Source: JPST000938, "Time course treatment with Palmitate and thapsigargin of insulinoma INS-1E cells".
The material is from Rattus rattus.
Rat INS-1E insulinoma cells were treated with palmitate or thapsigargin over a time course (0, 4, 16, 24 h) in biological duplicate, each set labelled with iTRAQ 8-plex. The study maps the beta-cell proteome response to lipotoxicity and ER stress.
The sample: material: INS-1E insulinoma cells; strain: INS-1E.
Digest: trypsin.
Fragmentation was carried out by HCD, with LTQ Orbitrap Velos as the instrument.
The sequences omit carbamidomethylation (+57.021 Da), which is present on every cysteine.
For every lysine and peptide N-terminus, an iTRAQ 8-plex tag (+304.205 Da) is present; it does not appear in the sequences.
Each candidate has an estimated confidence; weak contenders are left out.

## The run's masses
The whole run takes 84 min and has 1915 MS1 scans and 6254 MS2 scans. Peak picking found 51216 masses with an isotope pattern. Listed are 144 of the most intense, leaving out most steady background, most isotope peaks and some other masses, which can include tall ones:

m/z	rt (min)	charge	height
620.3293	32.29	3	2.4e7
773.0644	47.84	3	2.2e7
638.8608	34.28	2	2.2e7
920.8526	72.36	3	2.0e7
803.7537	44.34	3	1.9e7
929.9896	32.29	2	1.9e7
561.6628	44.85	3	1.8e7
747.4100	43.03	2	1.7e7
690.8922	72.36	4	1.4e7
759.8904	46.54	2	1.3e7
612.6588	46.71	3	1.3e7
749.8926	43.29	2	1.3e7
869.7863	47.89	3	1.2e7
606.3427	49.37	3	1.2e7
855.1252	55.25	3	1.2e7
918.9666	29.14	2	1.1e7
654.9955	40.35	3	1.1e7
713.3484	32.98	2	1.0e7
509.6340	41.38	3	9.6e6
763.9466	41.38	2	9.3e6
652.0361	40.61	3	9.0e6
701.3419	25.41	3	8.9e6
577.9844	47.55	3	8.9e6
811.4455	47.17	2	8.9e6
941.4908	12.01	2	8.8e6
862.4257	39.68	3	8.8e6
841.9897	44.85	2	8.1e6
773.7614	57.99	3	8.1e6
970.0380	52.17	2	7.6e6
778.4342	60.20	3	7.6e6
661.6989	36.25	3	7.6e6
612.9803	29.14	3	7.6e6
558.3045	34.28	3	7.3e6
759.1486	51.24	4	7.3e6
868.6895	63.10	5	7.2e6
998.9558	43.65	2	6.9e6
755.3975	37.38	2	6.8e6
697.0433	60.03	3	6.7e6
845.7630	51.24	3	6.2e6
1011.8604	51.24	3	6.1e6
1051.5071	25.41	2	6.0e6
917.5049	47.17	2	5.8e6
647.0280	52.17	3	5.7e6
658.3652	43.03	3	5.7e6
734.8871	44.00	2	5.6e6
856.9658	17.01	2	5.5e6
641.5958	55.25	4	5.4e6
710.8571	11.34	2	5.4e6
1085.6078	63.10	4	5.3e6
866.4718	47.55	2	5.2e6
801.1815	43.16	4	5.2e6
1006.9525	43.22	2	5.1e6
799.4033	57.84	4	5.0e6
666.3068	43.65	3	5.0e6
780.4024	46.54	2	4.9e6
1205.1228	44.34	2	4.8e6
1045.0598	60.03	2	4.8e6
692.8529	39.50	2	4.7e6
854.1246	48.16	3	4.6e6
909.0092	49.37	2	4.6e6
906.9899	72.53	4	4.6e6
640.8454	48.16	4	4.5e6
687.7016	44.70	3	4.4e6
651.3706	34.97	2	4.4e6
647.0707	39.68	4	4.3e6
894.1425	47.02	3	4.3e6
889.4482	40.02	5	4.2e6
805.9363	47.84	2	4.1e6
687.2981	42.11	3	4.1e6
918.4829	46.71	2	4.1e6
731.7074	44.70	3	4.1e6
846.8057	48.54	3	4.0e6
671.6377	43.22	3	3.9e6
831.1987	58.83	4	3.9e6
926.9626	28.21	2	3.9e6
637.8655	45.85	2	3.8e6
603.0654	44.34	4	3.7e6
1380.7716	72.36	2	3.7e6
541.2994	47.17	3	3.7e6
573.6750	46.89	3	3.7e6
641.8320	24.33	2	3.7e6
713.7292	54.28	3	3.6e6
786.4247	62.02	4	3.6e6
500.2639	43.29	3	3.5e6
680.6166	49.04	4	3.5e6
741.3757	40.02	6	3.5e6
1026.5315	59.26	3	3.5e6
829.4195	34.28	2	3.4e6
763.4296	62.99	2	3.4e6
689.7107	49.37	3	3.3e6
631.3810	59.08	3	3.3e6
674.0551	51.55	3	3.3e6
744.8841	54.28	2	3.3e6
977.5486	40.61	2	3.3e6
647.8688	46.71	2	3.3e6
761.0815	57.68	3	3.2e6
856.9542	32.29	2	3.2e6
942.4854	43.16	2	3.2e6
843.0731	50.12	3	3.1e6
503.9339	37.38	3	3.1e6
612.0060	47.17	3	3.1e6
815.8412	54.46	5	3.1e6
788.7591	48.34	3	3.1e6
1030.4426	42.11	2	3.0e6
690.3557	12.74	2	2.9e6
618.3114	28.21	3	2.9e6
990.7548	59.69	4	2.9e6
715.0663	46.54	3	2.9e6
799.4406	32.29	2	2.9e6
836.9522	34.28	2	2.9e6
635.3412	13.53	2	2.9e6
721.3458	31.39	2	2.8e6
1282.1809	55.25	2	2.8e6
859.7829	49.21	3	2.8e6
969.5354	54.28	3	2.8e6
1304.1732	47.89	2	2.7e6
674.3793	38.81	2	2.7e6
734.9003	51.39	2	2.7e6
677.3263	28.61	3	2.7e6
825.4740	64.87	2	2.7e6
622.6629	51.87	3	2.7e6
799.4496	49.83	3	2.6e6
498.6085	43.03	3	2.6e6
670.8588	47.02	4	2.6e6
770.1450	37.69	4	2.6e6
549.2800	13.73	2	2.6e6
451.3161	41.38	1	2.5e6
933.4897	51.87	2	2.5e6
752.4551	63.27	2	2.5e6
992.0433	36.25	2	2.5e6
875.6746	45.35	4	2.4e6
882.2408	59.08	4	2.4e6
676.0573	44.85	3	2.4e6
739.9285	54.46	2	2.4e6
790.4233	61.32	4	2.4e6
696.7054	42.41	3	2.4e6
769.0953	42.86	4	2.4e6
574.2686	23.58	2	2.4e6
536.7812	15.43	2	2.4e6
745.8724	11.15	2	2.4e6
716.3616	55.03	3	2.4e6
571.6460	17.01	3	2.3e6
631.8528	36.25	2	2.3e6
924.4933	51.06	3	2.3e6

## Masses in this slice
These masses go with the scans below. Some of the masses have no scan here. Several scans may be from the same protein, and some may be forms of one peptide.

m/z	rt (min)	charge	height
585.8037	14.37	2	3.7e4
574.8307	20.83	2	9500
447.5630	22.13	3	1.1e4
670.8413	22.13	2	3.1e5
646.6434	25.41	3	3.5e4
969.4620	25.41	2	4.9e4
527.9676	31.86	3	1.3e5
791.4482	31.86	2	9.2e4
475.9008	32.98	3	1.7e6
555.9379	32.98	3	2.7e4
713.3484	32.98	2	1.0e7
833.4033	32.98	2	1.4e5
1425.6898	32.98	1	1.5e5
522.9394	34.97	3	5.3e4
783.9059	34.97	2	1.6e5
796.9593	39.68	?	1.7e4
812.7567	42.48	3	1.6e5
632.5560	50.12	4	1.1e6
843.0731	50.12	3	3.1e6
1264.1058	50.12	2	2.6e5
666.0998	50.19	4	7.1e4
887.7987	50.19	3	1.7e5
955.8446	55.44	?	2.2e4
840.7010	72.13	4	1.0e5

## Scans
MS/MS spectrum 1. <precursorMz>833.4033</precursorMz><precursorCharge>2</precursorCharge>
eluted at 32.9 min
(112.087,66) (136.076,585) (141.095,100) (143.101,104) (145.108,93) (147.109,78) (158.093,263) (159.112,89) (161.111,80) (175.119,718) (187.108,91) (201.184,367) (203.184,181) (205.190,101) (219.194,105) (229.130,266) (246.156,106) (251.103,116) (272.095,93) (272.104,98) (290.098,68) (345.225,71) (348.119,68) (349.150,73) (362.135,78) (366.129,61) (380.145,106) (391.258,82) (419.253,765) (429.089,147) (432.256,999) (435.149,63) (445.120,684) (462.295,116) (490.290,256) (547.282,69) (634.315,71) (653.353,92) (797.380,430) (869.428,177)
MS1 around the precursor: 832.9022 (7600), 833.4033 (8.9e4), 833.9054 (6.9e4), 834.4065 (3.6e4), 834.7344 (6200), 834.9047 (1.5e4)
Marked peaks:
* 175.119 = y1 +R
* 246.156 = y2 +A
* 345.225 = y3 +V
* 432.256 = y4 +S
* 547.282 = y5 +D
* 634.315 = y6 +S
* 797.380 = y7 +Y
* 419.253 = b1 +N
* 490.290 = b2 +A
* 653.353 = b3 +Y
* 869.428 = b5 +TD
* 158.093 = y1-NH3
* 229.130 = y2-NH3
* 391.258 = a1
* 462.295 = a2
* 159.112 = internal SV-CO
* 187.108 = internal SV
* 251.103 = internal YS
* 290.098 = internal SDS
* 348.119 = internal DYS-H2O
* 362.135 = internal YTD-H2O
* 366.129 = internal DYS
* 380.145 = internal YTD
* 112.087 = immonium R-NH3
* 136.076 = immonium Y
Proposed sequence: NAYTDYSDSVAR
Estimated confidence: near certain, 99%
Protein: Transmembrane anterior posterior transformation 1 (Tapt1, A0A8I6A632, Rattus norvegicus)

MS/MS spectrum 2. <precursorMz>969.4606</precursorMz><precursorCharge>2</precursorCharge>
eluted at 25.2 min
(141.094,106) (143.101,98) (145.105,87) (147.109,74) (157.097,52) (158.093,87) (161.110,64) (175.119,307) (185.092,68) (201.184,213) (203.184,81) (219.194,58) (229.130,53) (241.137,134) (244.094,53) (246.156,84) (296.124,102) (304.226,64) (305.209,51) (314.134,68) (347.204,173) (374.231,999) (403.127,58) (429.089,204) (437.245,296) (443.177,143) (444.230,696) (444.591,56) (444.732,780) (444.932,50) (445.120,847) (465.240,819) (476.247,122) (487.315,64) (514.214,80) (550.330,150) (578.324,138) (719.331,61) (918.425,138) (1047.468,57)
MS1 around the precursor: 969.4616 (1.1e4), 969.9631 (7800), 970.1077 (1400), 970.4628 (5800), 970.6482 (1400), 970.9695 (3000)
Marked peaks:
* 175.119 = y1 +R
* 246.156 = y2 +A
* 347.204 = y3 +T
* 476.247 = y4 +E
* 719.331 = y6 +NE
* 918.425 = y8 +AQ
* 1047.468 = y9 +E
* 465.240 = b1 +C
* 578.324 = b2 +L
* 158.093 = y1-NH3
* 229.130 = y2-NH3
* 437.245 = a1
* 550.330 = a2
* 296.124 = internal PSE-H2O
* 314.134 = internal PSE
* 443.177 = internal PSEE
* 514.214 = internal PSEEA
* 305.209 = cleaved tag
Proposed sequence: CLPSEEAQNEETAR
Estimated confidence: near certain, 99%
Protein: WW domain-containing oxidoreductase (AABR07043897.1, A0ABK0LQK5, Rattus norvegicus)

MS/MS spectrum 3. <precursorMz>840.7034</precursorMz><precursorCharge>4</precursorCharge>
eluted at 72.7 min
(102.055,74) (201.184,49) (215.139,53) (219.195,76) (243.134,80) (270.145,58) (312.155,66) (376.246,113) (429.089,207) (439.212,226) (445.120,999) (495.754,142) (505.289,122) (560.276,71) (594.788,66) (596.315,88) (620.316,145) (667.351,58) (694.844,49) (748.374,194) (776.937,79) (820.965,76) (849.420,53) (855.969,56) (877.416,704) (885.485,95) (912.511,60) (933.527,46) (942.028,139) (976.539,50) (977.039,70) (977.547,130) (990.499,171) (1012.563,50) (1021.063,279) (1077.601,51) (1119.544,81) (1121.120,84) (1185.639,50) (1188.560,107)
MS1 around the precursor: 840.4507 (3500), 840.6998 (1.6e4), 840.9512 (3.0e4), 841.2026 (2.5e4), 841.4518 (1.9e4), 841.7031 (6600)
Marked peaks:
* 596.315 = y5
* 667.351 = y6 +A
* 820.965 = y12^2+
* 885.485 = y13^2+ +E
* 942.028 = y14^2+ +I
* 977.547 = y15^2+ +A
* 1021.063 = y16^2+ +S
* 1077.601 = y17^2+ +L
* 1121.120 = y18^2+ +S
* 1185.639 = y19^2+ +E
* 376.246 = b1 +A
* 505.289 = b2 +E
* 620.316 = b3 +D
* 748.374 = b4 +Q
* 877.416 = b5 +E
* 990.499 = b6 +L
* 1119.544 = b7 +E
* 776.937 = y11-NH3^2+
* 1188.560 = b8-H2O
* 849.420 = a5
* 215.139 = internal EL-CO
* 243.134 = internal EL
* 102.055 = immonium E
Proposed sequence: AEDQELESLSAIEAELEKVAHQLQA
Estimated confidence: near certain, 99%
Protein: Chromogranin-A (Chga, P10354, Rattus norvegicus)

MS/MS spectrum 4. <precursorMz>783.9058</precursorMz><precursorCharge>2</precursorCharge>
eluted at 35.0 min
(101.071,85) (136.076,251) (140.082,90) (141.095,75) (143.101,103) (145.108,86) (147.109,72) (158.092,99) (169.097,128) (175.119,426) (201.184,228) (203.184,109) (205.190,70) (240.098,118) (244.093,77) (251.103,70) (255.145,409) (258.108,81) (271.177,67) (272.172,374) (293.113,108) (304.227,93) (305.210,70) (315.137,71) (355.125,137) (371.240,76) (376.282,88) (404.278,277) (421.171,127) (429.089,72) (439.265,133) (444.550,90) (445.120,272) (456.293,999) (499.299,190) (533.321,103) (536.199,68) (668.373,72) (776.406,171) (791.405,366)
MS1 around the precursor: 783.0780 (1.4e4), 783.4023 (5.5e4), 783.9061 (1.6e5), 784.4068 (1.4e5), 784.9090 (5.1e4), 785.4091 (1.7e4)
Marked peaks:
* 175.119 = y1 +R
* 272.172 = y2 +P
* 371.240 = y3 +V
* 499.299 = y4 +Q
* 791.405 = y6 +YE
* 404.278 = b1 +V
* 533.321 = b2 +E
* 776.406 = b4 +QD
* 158.092 = y1-NH3
* 255.145 = y2-NH3
* 376.282 = a1
* 240.098 = internal EQ-H2O
* 244.093 = internal QD
* 258.108 = internal EQ
* 293.113 = internal YE
* 421.171 = internal YEQ
* 536.199 = internal EQDY
* 101.071 = immonium Q
* 136.076 = immonium Y
* 305.210 = cleaved tag
Proposed sequence: VEQDYEQVPR
Estimated confidence: near certain, 99%
Protein: RCG28487 (Gbp7, A6HW64, Rattus norvegicus)

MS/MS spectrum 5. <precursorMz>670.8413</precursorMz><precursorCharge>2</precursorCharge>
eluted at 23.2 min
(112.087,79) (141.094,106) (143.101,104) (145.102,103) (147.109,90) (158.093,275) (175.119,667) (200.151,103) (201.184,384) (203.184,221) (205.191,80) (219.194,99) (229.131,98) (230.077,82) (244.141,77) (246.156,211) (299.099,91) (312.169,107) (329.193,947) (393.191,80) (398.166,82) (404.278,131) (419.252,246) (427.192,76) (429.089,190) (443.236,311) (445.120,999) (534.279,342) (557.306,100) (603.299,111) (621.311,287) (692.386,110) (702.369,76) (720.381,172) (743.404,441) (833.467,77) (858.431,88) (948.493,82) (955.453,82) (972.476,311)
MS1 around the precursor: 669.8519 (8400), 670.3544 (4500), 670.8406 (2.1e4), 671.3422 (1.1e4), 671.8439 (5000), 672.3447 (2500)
Marked peaks:
* 175.119 = y1 +R
* 246.156 = y2 +A
* 393.191 = y3 +M[+15.9949]
* 419.252 = b1 +N
* 534.279 = b2 +D
* 621.311 = b3 +S
* 720.381 = b4 +V
* 833.467 = b5 +L
* 948.493 = b6 +D
* 158.093 = y1-NH3
* 229.131 = y2-NH3
* 329.193 = y3-CH4SO
* 557.306 = y5-CH4SO
* 743.404 = y7-CH4SO
* 858.431 = y8-CH4SO
* 603.299 = b3-H2O
* 702.369 = b4-H2O
* 692.386 = a4
* 112.087 = immonium R-NH3
Proposed sequence: NDSVLDM[+15.9949]AR
Estimated confidence: near certain, 99%
Protein: Dual E2 ubiquitin-conjugating enzyme/E3 ubiquitin-protein ligase BIRC6 (Birc6, A0A0G2JZ53, Rattus norvegicus)

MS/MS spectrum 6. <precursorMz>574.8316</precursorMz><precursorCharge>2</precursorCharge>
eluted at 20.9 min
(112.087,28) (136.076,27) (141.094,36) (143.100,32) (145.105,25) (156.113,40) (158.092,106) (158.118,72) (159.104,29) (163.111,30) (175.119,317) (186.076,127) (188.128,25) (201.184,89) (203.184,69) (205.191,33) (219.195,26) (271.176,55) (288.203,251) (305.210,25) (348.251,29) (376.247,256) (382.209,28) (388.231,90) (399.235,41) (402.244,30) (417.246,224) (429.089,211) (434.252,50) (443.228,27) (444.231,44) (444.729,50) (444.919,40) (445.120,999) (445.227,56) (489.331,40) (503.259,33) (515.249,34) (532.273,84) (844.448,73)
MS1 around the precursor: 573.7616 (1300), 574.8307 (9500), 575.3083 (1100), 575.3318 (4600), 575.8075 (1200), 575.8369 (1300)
Marked peaks:
* 175.119 = y1 +R
* 288.203 = y2 +L
* 417.246 = y3 +E
* 532.273 = y4 +D
* 376.247 = b1 +A
* 489.331 = b2 +L
* 158.092 = y1-NH3
* 271.176 = y2-NH3
* 399.235 = y3-H2O
* 515.249 = y4-NH3
* 348.251 = a1
* 112.087 = immonium R-NH3
* 305.210 = cleaved tag
Proposed sequence: ALQDELR
Estimated confidence: likely, 75%
Other candidates: AIQDEIR - long shot, 25%
These differ only by I and L, which have the same mass.
Protein: ELKS/Rab6-interacting/CAST family member 1 (Erc1, Q811U3, Rattus norvegicus) (or a close relative)

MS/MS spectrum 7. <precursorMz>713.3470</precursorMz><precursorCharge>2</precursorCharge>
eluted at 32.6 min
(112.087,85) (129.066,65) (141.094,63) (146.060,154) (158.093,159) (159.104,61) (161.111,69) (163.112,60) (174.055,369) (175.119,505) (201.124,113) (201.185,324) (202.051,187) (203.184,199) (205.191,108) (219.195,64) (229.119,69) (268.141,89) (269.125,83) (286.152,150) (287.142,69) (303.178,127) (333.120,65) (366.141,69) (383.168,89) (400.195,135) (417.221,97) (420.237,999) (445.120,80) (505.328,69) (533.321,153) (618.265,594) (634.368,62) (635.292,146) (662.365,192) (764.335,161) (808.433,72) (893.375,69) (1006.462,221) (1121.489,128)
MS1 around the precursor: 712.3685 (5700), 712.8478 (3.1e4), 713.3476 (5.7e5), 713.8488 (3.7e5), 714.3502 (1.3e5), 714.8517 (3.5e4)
Marked peaks:
* 175.119 = y1 +R
* 303.178 = y2 +Q
* 417.221 = y3 +N
* 635.292 = y4 +W[+31.9898]
* 764.335 = y5 +E
* 893.375 = y6 +E
* 1006.462 = y7 +L
* 420.237 = b1 +D
* 533.321 = b2 +L
* 662.365 = b3 +E
* 158.093 = y1-NH3
* 286.152 = y2-NH3
* 400.195 = y3-NH3
* 618.265 = y4-NH3
* 505.328 = a2
* 634.368 = a3
* 333.120 = internal W[+31.9898]N
* 112.087 = immonium R-NH3
Proposed sequence: DLEEW[+31.9898]NQR
Estimated confidence: very likely, 90%
Protein: Clathrin light chain B (Cltb, P08082, Rattus norvegicus)

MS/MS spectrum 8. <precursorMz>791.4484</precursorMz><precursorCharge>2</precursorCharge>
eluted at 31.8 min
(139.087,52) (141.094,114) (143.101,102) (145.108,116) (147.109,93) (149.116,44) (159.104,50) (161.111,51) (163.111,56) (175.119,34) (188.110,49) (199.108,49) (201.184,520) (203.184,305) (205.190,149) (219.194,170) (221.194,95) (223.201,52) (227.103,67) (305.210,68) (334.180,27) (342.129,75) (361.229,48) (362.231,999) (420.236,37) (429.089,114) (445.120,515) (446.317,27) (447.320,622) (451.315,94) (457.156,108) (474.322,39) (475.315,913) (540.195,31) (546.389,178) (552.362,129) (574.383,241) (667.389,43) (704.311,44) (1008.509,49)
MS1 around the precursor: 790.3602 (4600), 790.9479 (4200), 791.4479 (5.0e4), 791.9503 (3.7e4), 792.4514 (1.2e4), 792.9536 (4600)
Marked peaks:
* 451.315 = y1 +K
* 552.362 = y2 +T
* 667.389 = y3 +D
* 1008.509 = y6 +PED
* 362.231 = b1 +G
* 475.315 = b2 +L
* 574.383 = b3 +V
* 447.320 = a2
* 546.389 = a3
* 199.108 = internal PE-CO
* 227.103 = internal PE
* 342.129 = internal PED
* 457.156 = internal PEDD
* 305.210 = cleaved tag
Proposed sequence: GLVPEDDTK
Estimated confidence: near certain, 99%
Protein: Splicing factor 3A subunit 1 (Sf3a1, D3ZQM0, Rattus norvegicus)

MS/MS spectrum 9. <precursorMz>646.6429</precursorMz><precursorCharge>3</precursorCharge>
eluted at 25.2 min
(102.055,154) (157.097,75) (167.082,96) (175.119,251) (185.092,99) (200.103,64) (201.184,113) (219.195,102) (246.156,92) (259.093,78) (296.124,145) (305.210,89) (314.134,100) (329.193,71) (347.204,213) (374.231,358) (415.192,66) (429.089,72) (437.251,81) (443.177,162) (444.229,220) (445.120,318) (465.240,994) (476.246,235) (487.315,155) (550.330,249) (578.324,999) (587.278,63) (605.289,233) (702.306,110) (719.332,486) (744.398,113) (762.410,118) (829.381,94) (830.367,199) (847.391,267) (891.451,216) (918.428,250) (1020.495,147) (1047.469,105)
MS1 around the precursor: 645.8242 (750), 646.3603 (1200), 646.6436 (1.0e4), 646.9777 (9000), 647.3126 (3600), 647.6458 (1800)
Same neutral mass as scan 2, in a different charge state and at about the same time. The peaks in common include that scan's b2, y1, y2, y3, y4, y6, y8 and y9.
Marked peaks:
* 175.119 = y1 +R
* 246.156 = y2 +A
* 347.204 = y3 +T
* 476.246 = y4 +E
* 605.289 = y5 +E
* 719.332 = y6 +N
* 847.391 = y7 +Q
* 918.428 = y8 +A
* 1047.469 = y9 +E
* 465.240 = b1 +C
* 578.324 = b2 +L
* 762.410 = b4 +PS
* 891.451 = b5 +E
* 1020.495 = b6 +E
* 329.193 = y3-H2O
* 587.278 = y5-H2O
* 702.306 = y6-NH3
* 829.381 = y7-H2O
* 830.367 = y7-NH3
* 415.192 = y7-H2O^2+
* 744.398 = b4-H2O
* 437.251 = a1
* 550.330 = a2
* 157.097 = internal PS-CO
* 167.082 = internal PS-H2O
* 185.092 = internal PS
* 200.103 = internal AQ
* 259.093 = internal EE
* 296.124 = internal PSE-H2O
* 314.134 = internal PSE
* 443.177 = internal PSEE
* 102.055 = immonium E
* 305.210 = cleaved tag
Proposed sequence: CLPSEEAQNEETAR
Estimated confidence: near certain, 99%
Protein: WW domain-containing oxidoreductase (AABR07043897.1, A0ABK0LQK5, Rattus norvegicus)

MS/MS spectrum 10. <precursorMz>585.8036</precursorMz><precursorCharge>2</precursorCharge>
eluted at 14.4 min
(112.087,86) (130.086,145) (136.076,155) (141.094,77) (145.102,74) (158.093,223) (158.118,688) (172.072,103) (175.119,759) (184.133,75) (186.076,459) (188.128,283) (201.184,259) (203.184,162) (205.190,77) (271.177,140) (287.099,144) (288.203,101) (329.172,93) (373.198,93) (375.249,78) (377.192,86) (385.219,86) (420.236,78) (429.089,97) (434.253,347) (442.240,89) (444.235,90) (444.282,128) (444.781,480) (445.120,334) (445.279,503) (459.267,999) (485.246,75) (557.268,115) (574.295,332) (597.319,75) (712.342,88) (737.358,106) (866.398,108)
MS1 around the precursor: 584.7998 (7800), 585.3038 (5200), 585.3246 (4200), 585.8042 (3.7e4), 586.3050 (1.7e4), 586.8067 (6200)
Marked peaks:
* 175.119 = y1 +R
* 288.203 = y2 +I
* 459.267 = y4 +GN
* 574.295 = y5 +D
* 737.358 = y6 +Y
* 434.253 = b1 +E
* 597.319 = b2 +Y
* 712.342 = b3 +D
* 158.093 = y1-NH3
* 271.177 = y2-NH3
* 385.219 = y3-NH3
* 442.240 = y4-NH3
* 557.268 = y5-NH3
* 172.072 = internal GN
* 287.099 = internal DGN
* 112.087 = immonium R-NH3
* 136.076 = immonium Y
Proposed sequence: EYDGNIR
Estimated confidence: near certain, 99%
Protein: Dual E2 ubiquitin-conjugating enzyme/E3 ubiquitin-protein ligase BIRC6 (Birc6, A0A0G2JZ53, Rattus norvegicus)

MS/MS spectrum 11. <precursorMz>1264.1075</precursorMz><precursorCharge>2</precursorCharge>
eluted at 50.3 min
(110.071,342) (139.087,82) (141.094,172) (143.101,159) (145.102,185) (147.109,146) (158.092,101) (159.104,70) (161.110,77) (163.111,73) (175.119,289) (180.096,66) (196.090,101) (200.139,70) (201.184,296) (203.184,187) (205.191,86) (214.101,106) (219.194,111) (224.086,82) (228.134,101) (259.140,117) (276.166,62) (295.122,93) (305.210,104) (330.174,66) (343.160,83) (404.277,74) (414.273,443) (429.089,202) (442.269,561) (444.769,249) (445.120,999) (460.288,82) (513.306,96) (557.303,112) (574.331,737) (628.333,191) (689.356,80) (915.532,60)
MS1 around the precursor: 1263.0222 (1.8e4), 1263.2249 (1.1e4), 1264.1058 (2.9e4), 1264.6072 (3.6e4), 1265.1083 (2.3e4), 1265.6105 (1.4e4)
Marked peaks:
* 175.119 = y1 +R
* 276.166 = y2 +T
* 460.288 = y4 +LA
* 574.331 = y5 +N
* 689.356 = y6 +D
* 915.532 = y8 +IL
* 442.269 = b1 +H
* 513.306 = b2 +A
* 628.333 = b3 +D
* 158.092 = y1-NH3
* 259.140 = y2-NH3
* 330.174 = y3-NH3
* 557.303 = y5-NH3
* 414.273 = a1
* 200.139 = internal NL-CO
* 228.134 = internal NL
* 343.160 = internal LDN
* 110.071 = immonium H
* 305.210 = cleaved tag
Proposed sequence: HADGSFSDEM[+15.9949]NTILDNLATR
Estimated confidence: very likely, 90%
Protein: Pro-glucagon (Gcg, P06883, Rattus norvegicus)

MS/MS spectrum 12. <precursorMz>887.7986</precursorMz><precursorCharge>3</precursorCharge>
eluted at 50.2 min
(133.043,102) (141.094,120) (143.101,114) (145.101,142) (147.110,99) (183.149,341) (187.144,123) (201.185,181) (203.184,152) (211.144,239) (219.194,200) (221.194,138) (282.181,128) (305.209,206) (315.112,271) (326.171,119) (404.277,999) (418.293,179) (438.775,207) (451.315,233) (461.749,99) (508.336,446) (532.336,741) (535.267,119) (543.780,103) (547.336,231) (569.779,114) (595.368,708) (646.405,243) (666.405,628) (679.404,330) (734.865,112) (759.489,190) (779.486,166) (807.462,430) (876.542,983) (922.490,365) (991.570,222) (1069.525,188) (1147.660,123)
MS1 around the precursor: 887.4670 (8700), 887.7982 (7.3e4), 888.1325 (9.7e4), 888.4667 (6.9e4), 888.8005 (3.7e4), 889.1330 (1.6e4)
Marked peaks:
* 451.315 = y1 +K
* 508.336 = y2 +G
* 595.368 = y3 +S
* 666.405 = y4 +A
* 779.486 = y5 +L
* 876.542 = y6 +P
* 438.775 = y6^2+
* 991.570 = y7 +D
* 1147.660 = y9 +GV
* 404.277 = b1 +V
* 532.336 = b2 +Q
* 679.404 = b3 +F
* 807.462 = b4 +Q
* 922.490 = b5 +D
* 1069.525 = b6 +M[+15.9949]
* 183.149 = internal PL-CO
* 211.144 = internal PL
* 282.181 = internal PLA
* 326.171 = internal DPL
* 133.043 = immonium C(cam)
* 305.209 = cleaved tag
Proposed sequence: VQFQDM[+15.9949]CATIGVDPLASGK
Estimated confidence: near certain, 99%
Protein: Vacuolar-sorting protein SNF8 (Snf8, Q5RK19, Rattus norvegicus)

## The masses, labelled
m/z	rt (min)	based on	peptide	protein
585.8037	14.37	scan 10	EYDGNIR	Birc6
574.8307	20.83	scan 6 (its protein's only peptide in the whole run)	ALQDELR (I or L uncertain)	Erc1 (or a close relative) (rests on one peptide)
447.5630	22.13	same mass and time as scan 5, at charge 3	NDSVLDM[+15.9949]AR	Birc6
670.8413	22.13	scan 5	NDSVLDM[+15.9949]AR	Birc6
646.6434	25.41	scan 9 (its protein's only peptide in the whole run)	CLPSEEAQNEETAR	WW domain-containing oxidoreductase (A0ABK0LQK5) (rests on one peptide)
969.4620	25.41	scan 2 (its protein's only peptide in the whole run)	CLPSEEAQNEETAR	WW domain-containing oxidoreductase (A0ABK0LQK5) (rests on one peptide)
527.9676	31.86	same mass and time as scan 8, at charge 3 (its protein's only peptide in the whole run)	GLVPEDDTK	Sf3a1 (rests on one peptide)
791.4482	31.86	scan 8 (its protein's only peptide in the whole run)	GLVPEDDTK	Sf3a1 (rests on one peptide)
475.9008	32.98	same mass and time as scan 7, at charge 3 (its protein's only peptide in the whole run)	DLEEW[+31.9898]NQR	Cltb (rests on one peptide)
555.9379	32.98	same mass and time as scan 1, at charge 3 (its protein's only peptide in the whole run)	NAYTDYSDSVAR	Tapt1 (rests on one peptide)
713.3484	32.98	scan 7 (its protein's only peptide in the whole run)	DLEEW[+31.9898]NQR	Cltb (rests on one peptide)
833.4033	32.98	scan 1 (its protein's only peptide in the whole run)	NAYTDYSDSVAR	Tapt1 (rests on one peptide)
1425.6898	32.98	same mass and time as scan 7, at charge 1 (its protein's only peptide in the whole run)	DLEEW[+31.9898]NQR	Cltb (rests on one peptide)
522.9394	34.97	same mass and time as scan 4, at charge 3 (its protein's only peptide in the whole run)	VEQDYEQVPR	Gbp7 (rests on one peptide)
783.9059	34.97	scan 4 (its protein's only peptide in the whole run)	VEQDYEQVPR	Gbp7 (rests on one peptide)
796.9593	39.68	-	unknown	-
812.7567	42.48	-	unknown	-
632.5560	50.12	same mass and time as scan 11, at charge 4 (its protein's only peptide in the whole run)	HADGSFSDEM[+15.9949]NTILDNLATR	Gcg (rests on one peptide)
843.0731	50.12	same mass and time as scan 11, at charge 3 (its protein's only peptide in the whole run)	HADGSFSDEM[+15.9949]NTILDNLATR	Gcg (rests on one peptide)
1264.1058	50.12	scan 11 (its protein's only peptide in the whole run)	HADGSFSDEM[+15.9949]NTILDNLATR	Gcg (rests on one peptide)
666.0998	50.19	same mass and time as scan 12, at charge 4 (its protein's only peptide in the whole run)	VQFQDM[+15.9949]CATIGVDPLASGK	Snf8 (rests on one peptide)
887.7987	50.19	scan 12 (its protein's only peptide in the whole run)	VQFQDM[+15.9949]CATIGVDPLASGK	Snf8 (rests on one peptide)
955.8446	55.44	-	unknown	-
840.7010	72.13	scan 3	AEDQELESLSAIEAELEKVAHQLQA	Chga

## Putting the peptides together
- Scans 5 and 10: 2 peptides of Dual E2 ubiquitin-conjugating enzyme/E3 ubiquitin-protein ligase BIRC6 (Birc6, A0A0G2JZ53, Rattus norvegicus). These scans cover residues 4470-4478 and 4818-4824 of its 4949 residues.